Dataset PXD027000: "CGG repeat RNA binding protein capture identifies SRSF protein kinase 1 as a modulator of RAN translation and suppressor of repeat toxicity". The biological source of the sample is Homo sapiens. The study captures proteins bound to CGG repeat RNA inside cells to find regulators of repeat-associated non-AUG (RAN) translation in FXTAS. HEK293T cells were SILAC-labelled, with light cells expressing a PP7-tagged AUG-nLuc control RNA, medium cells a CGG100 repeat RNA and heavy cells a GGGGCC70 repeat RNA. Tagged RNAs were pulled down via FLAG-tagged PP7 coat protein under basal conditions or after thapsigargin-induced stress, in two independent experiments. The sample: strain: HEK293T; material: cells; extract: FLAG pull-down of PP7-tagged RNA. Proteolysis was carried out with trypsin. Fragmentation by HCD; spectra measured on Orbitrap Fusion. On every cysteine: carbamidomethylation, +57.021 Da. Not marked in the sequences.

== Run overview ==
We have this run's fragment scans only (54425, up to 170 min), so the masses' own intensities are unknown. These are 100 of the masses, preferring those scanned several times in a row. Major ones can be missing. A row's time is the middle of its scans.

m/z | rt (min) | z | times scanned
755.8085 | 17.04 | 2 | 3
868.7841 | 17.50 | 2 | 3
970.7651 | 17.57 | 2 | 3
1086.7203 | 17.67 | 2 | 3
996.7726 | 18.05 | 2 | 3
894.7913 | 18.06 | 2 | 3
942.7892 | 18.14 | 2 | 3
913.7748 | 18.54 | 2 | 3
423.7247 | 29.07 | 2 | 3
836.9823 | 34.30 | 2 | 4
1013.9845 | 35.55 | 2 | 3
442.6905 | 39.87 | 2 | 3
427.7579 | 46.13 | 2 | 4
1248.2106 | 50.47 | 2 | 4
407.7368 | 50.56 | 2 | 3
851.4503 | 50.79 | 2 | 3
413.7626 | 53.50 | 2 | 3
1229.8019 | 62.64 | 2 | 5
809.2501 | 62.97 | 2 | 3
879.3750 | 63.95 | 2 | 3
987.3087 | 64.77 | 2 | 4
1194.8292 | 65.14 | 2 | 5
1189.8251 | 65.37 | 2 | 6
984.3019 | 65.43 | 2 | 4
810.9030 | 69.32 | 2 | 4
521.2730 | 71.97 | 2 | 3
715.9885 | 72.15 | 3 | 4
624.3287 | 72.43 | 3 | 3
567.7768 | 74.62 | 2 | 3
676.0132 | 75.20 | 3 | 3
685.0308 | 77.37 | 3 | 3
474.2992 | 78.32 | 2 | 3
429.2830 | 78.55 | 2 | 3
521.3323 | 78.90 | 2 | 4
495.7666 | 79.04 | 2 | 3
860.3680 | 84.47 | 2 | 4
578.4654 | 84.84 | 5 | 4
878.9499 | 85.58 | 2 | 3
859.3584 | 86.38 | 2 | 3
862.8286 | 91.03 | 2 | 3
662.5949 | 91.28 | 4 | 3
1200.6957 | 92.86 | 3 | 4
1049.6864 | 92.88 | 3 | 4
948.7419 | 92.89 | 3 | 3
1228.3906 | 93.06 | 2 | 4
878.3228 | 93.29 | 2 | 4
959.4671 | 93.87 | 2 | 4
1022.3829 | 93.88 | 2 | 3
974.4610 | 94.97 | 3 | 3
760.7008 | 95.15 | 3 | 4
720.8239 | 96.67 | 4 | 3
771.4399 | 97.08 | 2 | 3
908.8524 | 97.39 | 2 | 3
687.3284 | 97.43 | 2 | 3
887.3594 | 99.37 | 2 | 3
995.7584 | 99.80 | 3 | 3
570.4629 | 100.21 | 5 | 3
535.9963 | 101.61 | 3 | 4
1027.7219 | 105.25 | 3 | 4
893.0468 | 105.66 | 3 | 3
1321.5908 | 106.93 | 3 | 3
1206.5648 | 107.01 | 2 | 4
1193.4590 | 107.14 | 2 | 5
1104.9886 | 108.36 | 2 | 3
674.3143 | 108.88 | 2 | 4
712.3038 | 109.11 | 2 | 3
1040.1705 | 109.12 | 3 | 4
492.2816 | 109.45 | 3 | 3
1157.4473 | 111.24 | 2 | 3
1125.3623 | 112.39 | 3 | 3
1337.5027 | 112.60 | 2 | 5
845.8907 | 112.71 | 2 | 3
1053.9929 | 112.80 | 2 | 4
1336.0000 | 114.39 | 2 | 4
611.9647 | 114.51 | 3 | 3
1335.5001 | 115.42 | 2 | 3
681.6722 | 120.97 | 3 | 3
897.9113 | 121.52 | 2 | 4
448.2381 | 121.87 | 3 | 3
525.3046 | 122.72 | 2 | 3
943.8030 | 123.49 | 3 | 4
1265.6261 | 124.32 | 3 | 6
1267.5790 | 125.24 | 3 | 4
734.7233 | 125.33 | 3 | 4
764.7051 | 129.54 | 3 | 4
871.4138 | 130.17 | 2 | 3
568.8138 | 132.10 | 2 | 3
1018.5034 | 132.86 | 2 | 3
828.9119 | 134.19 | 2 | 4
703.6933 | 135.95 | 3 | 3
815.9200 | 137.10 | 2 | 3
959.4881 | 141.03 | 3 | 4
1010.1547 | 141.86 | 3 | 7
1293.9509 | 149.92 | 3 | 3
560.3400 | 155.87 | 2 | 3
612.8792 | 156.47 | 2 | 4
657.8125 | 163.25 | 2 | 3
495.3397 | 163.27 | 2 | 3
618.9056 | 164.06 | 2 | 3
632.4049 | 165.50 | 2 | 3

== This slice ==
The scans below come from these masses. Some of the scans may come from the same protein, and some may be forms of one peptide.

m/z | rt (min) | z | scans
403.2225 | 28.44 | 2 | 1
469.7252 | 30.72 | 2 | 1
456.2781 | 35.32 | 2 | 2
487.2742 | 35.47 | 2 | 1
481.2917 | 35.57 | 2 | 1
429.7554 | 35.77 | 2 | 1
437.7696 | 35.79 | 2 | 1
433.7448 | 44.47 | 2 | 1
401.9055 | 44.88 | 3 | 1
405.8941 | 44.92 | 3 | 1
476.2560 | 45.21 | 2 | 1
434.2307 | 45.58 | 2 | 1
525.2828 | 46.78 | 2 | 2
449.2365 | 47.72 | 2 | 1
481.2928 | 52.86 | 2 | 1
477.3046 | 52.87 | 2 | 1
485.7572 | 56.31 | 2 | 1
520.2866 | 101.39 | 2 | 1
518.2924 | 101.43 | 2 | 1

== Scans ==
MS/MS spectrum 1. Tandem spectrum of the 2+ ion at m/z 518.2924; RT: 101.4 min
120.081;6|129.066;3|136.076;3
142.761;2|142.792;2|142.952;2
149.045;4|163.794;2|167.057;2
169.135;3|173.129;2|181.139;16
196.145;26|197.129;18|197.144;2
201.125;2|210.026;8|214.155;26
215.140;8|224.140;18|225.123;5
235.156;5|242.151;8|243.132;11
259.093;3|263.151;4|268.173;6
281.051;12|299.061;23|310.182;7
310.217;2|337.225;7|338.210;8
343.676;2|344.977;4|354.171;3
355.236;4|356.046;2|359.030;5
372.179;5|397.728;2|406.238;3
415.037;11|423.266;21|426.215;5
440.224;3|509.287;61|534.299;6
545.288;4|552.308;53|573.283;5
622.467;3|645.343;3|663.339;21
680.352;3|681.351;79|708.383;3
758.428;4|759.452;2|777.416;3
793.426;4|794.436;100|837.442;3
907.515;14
Ions assigned: 794.436: y6; 681.351: y5; 509.287: precursor-18^2+; 552.308: y4; 214.155: a2; 663.339: y5-18; 423.266: y3; 224.140: b2-18; 181.139: y1; 907.515: y7; 243.132: int(LE); 338.210: b3-17; 215.140: int(LE-28); 242.151: b2; 310.182: y2; 337.225: b3-18; 534.299: y4-18; 372.179: int(LEE); 225.123: b2-17; 355.236: b3; 259.093: int(EE); 777.416: y6-17; 837.442: b7-18; 406.238: y3-17
Suggested sequence: QLLEELER[Label:13C(6)] (99%)

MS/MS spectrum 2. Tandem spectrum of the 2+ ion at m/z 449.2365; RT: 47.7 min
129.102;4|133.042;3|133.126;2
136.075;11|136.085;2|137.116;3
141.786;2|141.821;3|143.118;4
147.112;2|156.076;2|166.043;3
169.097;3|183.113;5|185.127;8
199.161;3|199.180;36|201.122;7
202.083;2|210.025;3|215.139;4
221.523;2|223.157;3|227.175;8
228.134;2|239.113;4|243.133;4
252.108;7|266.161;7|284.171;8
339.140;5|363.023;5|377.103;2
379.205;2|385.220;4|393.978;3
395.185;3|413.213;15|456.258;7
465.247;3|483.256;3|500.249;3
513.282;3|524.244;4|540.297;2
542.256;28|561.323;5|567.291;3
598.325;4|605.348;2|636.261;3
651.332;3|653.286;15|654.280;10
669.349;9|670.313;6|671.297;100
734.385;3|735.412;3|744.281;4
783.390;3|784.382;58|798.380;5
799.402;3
Ions assigned: 671.297: y5; 784.382: y6; 199.180: a2; 542.256: y4; 653.286: y5-18; 413.213: y3; 227.175: b2; 185.127: y1; 215.139: int(LE-28); 243.133: int(LE); 524.244: y4-18
Suggested sequence: ILEENNR[Label:13C(6)15N(4)] (99%)

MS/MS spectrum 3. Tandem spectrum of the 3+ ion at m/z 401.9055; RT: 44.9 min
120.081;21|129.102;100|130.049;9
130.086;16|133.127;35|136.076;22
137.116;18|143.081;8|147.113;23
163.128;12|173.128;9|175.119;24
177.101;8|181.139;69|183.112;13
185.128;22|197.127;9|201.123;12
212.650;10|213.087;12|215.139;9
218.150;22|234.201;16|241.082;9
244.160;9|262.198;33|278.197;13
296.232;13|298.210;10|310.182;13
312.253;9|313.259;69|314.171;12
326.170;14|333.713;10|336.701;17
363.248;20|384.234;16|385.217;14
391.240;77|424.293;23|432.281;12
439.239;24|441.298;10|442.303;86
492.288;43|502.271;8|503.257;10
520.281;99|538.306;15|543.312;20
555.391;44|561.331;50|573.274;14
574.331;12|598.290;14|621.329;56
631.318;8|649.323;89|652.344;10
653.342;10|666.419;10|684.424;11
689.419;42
Ions assigned: 520.281: b4; 649.323: b5; 442.303: y3; 391.240: b3; 181.139: y1; 313.259: y2; 621.329: a5; 555.391: y4; 492.288: a4; 262.198: b2; 424.293: y3-18; 363.248: a3; 234.201: a2; 278.197: y4^2+; 296.232: y2-17; 163.128: y1-18; 684.424: y5; 666.419: y5-18; 503.257: b4-17; 212.650: y3-18^2+; 333.713: y5-18^2+; 502.271: b4-18; 631.318: b5-18
Suggested sequence: R[Label:13C(6)]VEEELEK[Label:2H(4)]R[Label:13C(6)] (99%)

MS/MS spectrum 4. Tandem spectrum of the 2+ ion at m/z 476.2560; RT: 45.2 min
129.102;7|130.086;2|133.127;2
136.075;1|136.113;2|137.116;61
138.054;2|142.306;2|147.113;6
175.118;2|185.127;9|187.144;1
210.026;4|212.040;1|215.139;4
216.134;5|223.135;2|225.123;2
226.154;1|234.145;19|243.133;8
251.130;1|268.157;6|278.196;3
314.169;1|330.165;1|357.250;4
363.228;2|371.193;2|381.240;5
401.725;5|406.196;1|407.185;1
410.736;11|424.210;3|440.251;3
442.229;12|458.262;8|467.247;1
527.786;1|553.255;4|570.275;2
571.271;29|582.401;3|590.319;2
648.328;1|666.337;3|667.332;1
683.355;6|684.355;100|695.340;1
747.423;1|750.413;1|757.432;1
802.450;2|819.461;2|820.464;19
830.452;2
Ions assigned: 684.355: y5; 571.271: y4; 820.464: y6; 442.229: y3; 410.736: y6^2+; 185.127: y1; 243.133: int(LE); 268.157: b2; 381.240: b3; 553.255: y4-18; 215.139: int(LE-28); 802.450: y6-18; 363.228: b3-18; 371.193: int(LEQ); 225.123: int(LE-18); 314.169: y2; 667.332: y5-17; 251.130: b2-17; 467.247: precursor-18^2+
Suggested sequence: MK[Label:13C(6)15N(2)]LEQER[Label:13C(6)15N(4)] (99%)

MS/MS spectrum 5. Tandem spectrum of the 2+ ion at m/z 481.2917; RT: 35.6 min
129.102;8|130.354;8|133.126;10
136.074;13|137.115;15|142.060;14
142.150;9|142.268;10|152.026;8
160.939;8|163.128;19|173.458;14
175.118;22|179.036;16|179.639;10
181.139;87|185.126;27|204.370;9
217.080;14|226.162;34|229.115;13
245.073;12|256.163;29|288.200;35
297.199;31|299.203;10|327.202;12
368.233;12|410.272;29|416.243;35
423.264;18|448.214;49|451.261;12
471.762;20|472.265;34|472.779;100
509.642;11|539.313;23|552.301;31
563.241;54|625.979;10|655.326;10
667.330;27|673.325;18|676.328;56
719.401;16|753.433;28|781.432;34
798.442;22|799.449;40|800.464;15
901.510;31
Ions assigned: 472.779: precursor-17^2+; 181.139: y1; 799.449: y6; 781.432: b6; 552.301: y4; 410.272: b3; 667.330: y5; 539.313: b4; 163.128: y1-18; 423.264: y3
Suggested sequence: R[Label:13C(6)]K[Label:2H(4)]DEIER[Label:13C(6)] (99%)

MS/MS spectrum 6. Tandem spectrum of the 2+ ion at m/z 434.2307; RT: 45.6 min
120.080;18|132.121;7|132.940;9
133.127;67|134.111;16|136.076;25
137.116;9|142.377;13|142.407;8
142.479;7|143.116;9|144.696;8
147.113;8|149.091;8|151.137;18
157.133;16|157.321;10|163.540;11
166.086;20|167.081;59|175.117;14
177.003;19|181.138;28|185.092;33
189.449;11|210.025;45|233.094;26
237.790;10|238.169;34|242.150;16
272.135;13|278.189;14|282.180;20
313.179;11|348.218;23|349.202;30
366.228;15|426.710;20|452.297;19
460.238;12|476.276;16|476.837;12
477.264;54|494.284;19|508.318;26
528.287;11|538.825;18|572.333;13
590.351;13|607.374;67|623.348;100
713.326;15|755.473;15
Ions assigned: 607.374: y5; 133.127: y1-18; 477.264: y4-17; 238.169: y2; 349.202: y3-17; 233.094: a2; 348.218: y3-18; 494.284: y4; 151.137: y1; 134.111: y1-17; 476.276: y4-18; 366.228: y3
Suggested sequence: EMLQQSK[Label:2H(4)] (99%)

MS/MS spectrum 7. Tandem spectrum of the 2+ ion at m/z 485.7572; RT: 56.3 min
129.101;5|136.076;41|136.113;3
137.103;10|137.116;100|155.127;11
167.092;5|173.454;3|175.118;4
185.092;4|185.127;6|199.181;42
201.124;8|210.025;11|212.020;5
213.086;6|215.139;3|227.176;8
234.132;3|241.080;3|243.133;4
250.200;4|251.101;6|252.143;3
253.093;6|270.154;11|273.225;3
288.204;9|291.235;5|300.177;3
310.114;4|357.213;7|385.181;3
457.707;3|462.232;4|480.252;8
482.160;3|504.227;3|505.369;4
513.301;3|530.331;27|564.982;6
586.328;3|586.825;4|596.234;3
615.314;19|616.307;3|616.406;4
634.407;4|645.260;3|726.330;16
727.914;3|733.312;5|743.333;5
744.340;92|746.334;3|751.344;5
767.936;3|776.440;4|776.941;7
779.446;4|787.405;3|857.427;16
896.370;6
Ions assigned: 744.340: y6; 199.181: a2; 857.427: y7; 726.330: y6-18; 227.176: b2; 357.213: y3; 185.127: y1
Suggested sequence: LIEEETAR[Label:13C(6)15N(4)] (95%)

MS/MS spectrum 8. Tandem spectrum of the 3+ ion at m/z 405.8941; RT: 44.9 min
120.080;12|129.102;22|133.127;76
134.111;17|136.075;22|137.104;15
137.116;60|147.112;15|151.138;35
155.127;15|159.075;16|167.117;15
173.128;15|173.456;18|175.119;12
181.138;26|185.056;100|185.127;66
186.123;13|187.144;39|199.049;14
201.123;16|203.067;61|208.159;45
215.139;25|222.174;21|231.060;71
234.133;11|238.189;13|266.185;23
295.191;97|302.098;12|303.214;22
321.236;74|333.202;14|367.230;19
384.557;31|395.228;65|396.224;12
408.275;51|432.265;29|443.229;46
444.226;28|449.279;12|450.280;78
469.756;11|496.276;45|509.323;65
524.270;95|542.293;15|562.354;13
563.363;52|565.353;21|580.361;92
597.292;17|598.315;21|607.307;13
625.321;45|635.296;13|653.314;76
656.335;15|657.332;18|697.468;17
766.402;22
Ions assigned: 524.270: b4; 450.280: y3; 653.314: b5; 321.236: y2; 185.127: y1; 395.228: b3; 563.363: y4; 496.276: a4; 625.321: a5; 432.265: y3-18; 266.185: b2; 766.402: b6; 367.230: a3; 167.117: y1-18; 238.189: a2; 635.296: b5-18
Suggested sequence: R[Label:13C(6)15N(4)]VEEELEK[Label:13C(6)15N(2)]R[Label:13C(6)15N(4)] (99%)

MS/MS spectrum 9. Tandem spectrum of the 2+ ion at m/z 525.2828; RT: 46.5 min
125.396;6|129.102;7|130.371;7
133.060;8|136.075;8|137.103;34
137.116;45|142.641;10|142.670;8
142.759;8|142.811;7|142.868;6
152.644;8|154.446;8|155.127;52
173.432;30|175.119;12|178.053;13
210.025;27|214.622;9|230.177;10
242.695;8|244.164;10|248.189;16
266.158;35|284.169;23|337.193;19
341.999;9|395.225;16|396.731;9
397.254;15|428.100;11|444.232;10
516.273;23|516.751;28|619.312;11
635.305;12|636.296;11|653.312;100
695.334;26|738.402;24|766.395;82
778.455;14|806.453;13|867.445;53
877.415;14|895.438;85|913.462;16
Against scan 8, this peptide measures about 166.11 Da lighter. Shared peaks include that scan's b3, b5 and b6. Shifted by that mass: scan 8's y2 to 155.127 (y1 here), y3 to 284.169 (y2 here), y4 to 397.254 (y3 here).
Ions assigned: 653.312: b5; 895.438: b7; 766.395: b6; 867.445: a7; 155.127: y1; 137.116: y1-18; 266.158: y2-18; 738.402: a6; 516.273: precursor-18^2+; 284.169: y2; 395.225: b3; 397.254: y3; 635.305: b5-18
Suggested sequence: R[Label:13C(6)15N(4)]VEEELEK[Label:13C(6)15N(2)] (98%)

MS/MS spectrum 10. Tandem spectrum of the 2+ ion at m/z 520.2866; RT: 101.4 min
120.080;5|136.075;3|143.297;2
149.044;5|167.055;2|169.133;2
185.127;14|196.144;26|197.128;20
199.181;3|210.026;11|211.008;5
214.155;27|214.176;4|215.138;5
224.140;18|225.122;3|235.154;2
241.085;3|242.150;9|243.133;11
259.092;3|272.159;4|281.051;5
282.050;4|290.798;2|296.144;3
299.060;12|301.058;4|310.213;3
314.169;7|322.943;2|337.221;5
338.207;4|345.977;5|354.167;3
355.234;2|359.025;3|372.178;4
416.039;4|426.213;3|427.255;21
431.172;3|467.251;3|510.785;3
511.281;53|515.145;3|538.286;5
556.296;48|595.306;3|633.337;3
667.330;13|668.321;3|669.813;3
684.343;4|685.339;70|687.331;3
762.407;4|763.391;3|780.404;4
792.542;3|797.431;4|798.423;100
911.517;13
Compared with scan 1, the neutral mass is about 3.99 Da heavier. The peaks in common include that scan's b2 and b3. Shifted by that mass: that scan's y1 to 185.127, y2 to 314.169, y3 to 427.255, y4 to 556.296, y5 to 685.339.
Ions assigned: 798.423: y6; 685.339: y5; 511.281: precursor-18^2+; 556.296: y4; 214.155: a2; 427.255: y3; 224.140: b2-18; 185.127: y1; 667.330: y5-18; 243.133: int(LE); 242.150: b2; 314.169: y2; 337.221: b3-18; 215.138: int(LE-28); 538.286: y4-18; 372.178: int(LEE); 338.207: b3-17; 225.122: b2-17; 354.167: int(LEE-18); 467.251: b4-17; 595.306: b5-18; 259.092: int(EE); 355.234: b3
Suggested sequence: QLLEELER[Label:13C(6)15N(4)] (99%)

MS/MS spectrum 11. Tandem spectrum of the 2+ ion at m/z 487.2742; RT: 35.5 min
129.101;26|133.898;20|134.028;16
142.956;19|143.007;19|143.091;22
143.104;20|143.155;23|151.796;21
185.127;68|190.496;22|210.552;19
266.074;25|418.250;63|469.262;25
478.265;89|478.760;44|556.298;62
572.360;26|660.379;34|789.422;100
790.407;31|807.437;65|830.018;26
Ions assigned: 789.422: b6; 478.265: precursor-18^2+; 185.127: y1; 807.437: y6; 418.250: b3; 556.298: y4; 478.760: precursor-17^2+; 660.379: b5; 790.407: y6-17
Suggested sequence: R[Label:13C(6)15N(4)]K[Label:13C(6)15N(2)]DEIER[Label:13C(6)15N(4)] (95%)

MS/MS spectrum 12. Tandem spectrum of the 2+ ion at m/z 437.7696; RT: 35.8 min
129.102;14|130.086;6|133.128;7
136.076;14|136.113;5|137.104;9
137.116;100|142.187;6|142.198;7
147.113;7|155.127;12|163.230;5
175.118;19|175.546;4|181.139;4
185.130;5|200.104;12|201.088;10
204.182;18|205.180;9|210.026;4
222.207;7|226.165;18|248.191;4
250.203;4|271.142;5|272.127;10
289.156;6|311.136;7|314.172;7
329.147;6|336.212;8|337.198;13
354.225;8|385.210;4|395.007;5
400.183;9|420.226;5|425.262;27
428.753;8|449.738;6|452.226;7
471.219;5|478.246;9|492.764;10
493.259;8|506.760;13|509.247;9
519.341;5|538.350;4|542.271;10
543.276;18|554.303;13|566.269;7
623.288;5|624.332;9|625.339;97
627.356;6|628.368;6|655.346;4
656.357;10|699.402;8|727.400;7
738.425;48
Ions assigned: 137.116: y1-18; 625.339: y6; 738.425: y7; 425.262: y4; 226.165: y2; 554.303: y5; 337.198: y3-17; 155.127: y1; 272.127: int(AEA); 400.183: int(AEAQ); 354.225: y3; 336.212: y3-18; 314.172: int(IAE); 311.136: int(EAQ-18); 222.207: a2; 329.147: int(EAQ); 271.142: int(AQA); 250.203: b2; 385.210: int(IAEA)
Suggested sequence: K[Label:13C(6)15N(2)]IAEAQAK[Label:13C(6)15N(2)] (99%)

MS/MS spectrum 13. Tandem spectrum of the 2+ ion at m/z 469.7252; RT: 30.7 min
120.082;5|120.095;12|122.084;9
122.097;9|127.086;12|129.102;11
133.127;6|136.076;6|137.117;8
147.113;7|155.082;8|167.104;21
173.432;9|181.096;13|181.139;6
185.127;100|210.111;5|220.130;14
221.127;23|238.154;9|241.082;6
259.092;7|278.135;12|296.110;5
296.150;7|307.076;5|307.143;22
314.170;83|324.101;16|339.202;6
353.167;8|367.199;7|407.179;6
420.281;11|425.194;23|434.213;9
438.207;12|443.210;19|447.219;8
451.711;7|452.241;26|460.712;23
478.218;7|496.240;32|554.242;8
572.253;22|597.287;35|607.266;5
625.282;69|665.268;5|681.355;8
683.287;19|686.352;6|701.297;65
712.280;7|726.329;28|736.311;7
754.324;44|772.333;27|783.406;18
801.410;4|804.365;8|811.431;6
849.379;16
Ions assigned: 185.127: y1; 314.170: y2; 625.282: b5; 701.297: y5; 754.324: b6; 597.287: a5; 496.240: b4; 726.329: a6; 221.127: b2-17; 572.253: y4; 683.287: y5-18; 443.210: y3; 238.154: b2; 554.242: y4-18; 367.199: b3; 259.092: int(EE); 736.311: b6-18; 241.082: int(EE-18); 339.202: a3; 607.266: b5-18
Suggested sequence: AR[Label:13C(6)15N(4)]EEEER[Label:13C(6)15N(4)] (99%)

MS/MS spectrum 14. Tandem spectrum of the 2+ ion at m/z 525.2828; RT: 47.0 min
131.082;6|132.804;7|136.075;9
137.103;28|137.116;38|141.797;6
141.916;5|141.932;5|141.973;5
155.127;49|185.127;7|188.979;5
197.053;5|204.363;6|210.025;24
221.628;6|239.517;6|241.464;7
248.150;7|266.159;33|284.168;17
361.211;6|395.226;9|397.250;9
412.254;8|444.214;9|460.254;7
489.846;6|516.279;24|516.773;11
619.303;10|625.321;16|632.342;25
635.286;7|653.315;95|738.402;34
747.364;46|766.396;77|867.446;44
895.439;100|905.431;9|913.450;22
Same precursor as scan 9. Recurring here: scan 9's b3, b5, b6, b7, y1, y2 and y3.
Ions assigned: 895.439: b7; 653.315: b5; 766.396: b6; 155.127: y1; 867.446: a7; 137.116: y1-18; 738.402: a6; 266.159: y2-18; 516.279: precursor-18^2+; 284.168: y2; 625.321: a5; 516.773: precursor-17^2+; 395.226: b3; 397.250: y3
Suggested sequence: R[Label:13C(6)15N(4)]VEEELEK[Label:13C(6)15N(2)] (98%)

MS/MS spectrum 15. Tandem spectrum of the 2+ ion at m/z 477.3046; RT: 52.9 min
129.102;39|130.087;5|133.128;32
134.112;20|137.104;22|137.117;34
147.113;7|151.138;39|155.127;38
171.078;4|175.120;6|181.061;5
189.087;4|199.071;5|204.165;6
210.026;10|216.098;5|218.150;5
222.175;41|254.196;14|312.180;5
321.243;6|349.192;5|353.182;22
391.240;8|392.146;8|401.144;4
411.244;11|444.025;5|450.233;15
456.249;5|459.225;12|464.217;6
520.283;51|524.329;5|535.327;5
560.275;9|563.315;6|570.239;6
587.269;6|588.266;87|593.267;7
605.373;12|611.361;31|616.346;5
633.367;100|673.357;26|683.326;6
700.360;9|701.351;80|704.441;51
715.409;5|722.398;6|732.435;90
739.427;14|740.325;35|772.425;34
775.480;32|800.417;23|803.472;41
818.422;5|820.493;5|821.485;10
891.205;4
Ions assigned: 633.367: b5; 732.435: b6; 520.283: b4; 704.441: a6; 222.175: y2; 803.472: b7; 151.138: y1; 775.480: a7; 133.128: y1-18; 134.112: y1-17; 605.373: a5; 391.240: b3; 204.165: y2-18; 321.243: y3; 616.346: b5-17; 715.409: b6-17
Suggested sequence: R[Label:13C(6)]VEELVAK[Label:2H(4)] (99%)

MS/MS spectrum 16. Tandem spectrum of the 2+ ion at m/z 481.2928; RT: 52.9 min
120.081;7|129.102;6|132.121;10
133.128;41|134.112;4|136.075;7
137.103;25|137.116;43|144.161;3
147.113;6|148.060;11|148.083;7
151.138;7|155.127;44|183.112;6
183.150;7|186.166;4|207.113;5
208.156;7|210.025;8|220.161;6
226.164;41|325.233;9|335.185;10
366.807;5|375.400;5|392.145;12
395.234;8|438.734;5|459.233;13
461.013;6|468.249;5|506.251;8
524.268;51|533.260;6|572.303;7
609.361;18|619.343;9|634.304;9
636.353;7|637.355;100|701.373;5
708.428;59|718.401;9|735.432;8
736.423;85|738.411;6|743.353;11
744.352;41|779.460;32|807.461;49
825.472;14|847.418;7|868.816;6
Ions assigned: 637.355: b5; 736.423: b6; 708.428: a6; 524.268: b4; 807.461: b7; 155.127: y1; 137.116: y1-18; 226.164: y2; 609.361: a5; 619.343: b5-18; 325.233: y3; 208.156: y2-18
Suggested sequence: R[Label:13C(6)15N(4)]VEELVAK[Label:13C(6)15N(2)] (99%)

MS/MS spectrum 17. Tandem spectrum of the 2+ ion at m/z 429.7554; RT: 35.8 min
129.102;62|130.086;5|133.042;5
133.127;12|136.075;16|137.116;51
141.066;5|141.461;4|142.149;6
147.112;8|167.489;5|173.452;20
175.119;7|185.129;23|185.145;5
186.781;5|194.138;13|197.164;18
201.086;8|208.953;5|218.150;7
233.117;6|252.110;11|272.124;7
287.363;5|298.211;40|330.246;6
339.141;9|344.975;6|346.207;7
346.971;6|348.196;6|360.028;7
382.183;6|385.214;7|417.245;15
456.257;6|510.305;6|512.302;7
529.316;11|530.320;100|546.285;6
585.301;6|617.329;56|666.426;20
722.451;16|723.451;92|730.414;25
Ions assigned: 129.102: y1-18; 617.329: y6; 730.414: y7; 417.245: y4; 147.112: y1; 346.207: y3; 218.150: y2; 348.196: b7-17^2+; 546.285: y5; 130.086: y1-17
Suggested sequence: KIAEAQAK (99%)

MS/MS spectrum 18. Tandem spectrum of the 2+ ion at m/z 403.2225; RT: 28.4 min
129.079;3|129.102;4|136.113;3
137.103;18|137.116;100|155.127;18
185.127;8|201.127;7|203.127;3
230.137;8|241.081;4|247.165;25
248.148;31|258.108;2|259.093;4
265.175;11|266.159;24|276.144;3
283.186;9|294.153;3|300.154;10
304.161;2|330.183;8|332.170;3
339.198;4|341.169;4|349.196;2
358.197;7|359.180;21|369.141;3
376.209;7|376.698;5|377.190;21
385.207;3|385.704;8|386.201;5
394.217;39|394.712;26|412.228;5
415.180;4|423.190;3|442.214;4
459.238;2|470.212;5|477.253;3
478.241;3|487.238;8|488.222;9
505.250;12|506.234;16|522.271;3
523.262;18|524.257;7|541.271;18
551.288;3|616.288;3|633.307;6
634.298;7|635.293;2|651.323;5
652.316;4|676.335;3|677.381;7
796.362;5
Ions assigned: 137.116: y1-18; 394.217: b3; 248.148: b2-17; 394.712: precursor-17^2+; 247.165: b2-18; 266.159: int(K[Label:13C(6)15N(2)]E); 377.190: b3-17; 155.127: y1; 523.262: y5-18; 541.271: y5; 265.175: b2; 634.298: b6-17; 376.209: b3-18; 677.381: y6; 633.307: b6-18; 412.228: y4; 651.323: b6; 339.198: y6^2+; 258.108: int(AAD)
Suggested sequence: QK[Label:13C(6)15N(2)]EAADK[Label:13C(6)15N(2)] (65%); else QK[Label:13C(6)15N(2)]AEADK[Label:13C(6)15N(2)] (10%)
The peaks leave doubt about the order of one residue pair.

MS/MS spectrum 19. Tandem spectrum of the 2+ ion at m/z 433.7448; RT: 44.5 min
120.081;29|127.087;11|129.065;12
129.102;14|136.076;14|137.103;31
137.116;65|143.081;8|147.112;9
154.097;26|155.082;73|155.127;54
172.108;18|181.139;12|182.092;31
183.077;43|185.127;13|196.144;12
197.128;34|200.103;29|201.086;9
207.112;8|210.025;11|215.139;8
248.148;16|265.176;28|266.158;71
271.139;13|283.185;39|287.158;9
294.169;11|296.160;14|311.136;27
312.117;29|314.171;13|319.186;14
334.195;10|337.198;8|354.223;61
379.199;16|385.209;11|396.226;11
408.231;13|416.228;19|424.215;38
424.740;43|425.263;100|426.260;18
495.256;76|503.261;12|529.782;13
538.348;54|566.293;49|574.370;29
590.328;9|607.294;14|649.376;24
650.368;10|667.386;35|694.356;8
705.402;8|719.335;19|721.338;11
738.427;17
Ions assigned: 425.263: y4; 495.256: b5-18; 266.158: y2-17; 137.116: y1-18; 354.223: y3; 538.348: y5; 155.127: y1; 566.293: b6-18; 183.077: b2-17; 424.740: precursor-18^2+; 283.185: y2; 424.215: b4-18; 667.386: y6; 182.092: b2-18; 200.103: b2; 312.117: b3-17; 265.176: y2-18; 311.136: b3-18; 649.376: y6-18; 172.108: a2; 738.427: y7; 296.160: int(AEL-18); 271.139: int(AAQ); 185.127: int(LA); 408.231: y4-17; 314.171: int(AEL); 385.209: int(AELA); 334.195: y6^2+; 650.368: y6-17; 201.086: int(AE); 337.198: y3-17; 694.356: b7-18; 143.081: int(AA)
Suggested sequence: QAELAAQK[Label:13C(6)15N(2)] (99%)

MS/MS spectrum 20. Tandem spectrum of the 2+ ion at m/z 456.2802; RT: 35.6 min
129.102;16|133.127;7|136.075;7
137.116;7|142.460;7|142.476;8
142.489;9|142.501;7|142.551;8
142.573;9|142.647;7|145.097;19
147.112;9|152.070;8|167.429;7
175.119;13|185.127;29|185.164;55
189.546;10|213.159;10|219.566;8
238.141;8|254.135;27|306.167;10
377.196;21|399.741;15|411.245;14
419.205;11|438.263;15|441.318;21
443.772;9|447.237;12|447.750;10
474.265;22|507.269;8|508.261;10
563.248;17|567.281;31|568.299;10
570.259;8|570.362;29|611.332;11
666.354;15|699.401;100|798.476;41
Ions assigned: 699.401: y5; 185.164: a2; 798.476: y6; 570.362: y4; 441.318: y3; 399.741: y6^2+; 213.159: b2; 133.127: y1-18
Suggested sequence: IVEEQR[Label:13C(6)]K[Label:2H(4)] (95%)

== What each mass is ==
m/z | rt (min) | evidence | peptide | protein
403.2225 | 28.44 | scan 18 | QK[Label:13C(6)15N(2)]EAADK[Label:13C(6)15N(2)] (uncertain) | -
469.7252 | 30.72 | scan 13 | AR[Label:13C(6)15N(4)]EEEER[Label:13C(6)15N(4)] | ARGLU1 (or a close relative)
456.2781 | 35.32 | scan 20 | IVEEQR[Label:13C(6)]K[Label:2H(4)] | ARGLU1
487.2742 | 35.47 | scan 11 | R[Label:13C(6)15N(4)]K[Label:13C(6)15N(2)]DEIER[Label:13C(6)15N(4)] | ARGLU1
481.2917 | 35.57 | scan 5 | R[Label:13C(6)]K[Label:2H(4)]DEIER[Label:13C(6)] | ARGLU1
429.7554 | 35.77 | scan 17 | KIAEAQAK | ARGLU1
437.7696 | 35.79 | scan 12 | K[Label:13C(6)15N(2)]IAEAQAK[Label:13C(6)15N(2)] | ARGLU1
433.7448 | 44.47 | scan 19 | QAELAAQK[Label:13C(6)15N(2)] | ARGLU1
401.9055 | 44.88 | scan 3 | R[Label:13C(6)]VEEELEK[Label:2H(4)]R[Label:13C(6)] | ARGLU1
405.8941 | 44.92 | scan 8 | R[Label:13C(6)15N(4)]VEEELEK[Label:13C(6)15N(2)]R[Label:13C(6)15N(4)] | ARGLU1
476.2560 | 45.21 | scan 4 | MK[Label:13C(6)15N(2)]LEQER[Label:13C(6)15N(4)] | ARGLU1
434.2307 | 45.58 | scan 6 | EMLQQSK[Label:2H(4)] | HSP90AA1 (or a close relative)
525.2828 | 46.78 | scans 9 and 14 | R[Label:13C(6)15N(4)]VEEELEK[Label:13C(6)15N(2)] | ARGLU1
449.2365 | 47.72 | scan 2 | ILEENNR[Label:13C(6)15N(4)] | ARGLU1
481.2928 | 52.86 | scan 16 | R[Label:13C(6)15N(4)]VEELVAK[Label:13C(6)15N(2)] | ARGLU1
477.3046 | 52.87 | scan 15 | R[Label:13C(6)]VEELVAK[Label:2H(4)] | ARGLU1
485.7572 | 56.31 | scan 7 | LIEEETAR[Label:13C(6)15N(4)] | ARGLU1
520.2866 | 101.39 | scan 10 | QLLEELER[Label:13C(6)15N(4)] | ARGLU1
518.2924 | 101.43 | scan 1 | QLLEELER[Label:13C(6)] | ARGLU1

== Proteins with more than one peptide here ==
- Scans 1, 2, 3, 4, 5, 7, 8, 9, 10, 11, 12, 13, 14, 15, 16, 17, 19 and 20: 12 peptides of Arginine and glutamate-rich protein 1 (ARGLU1, Q9NWB6). These scans cover residues 125-155, 171-178, 181-195, 204-218, 226-232 and 238-244 of its 273 residues. 1 of the peptides could also come from a close relative.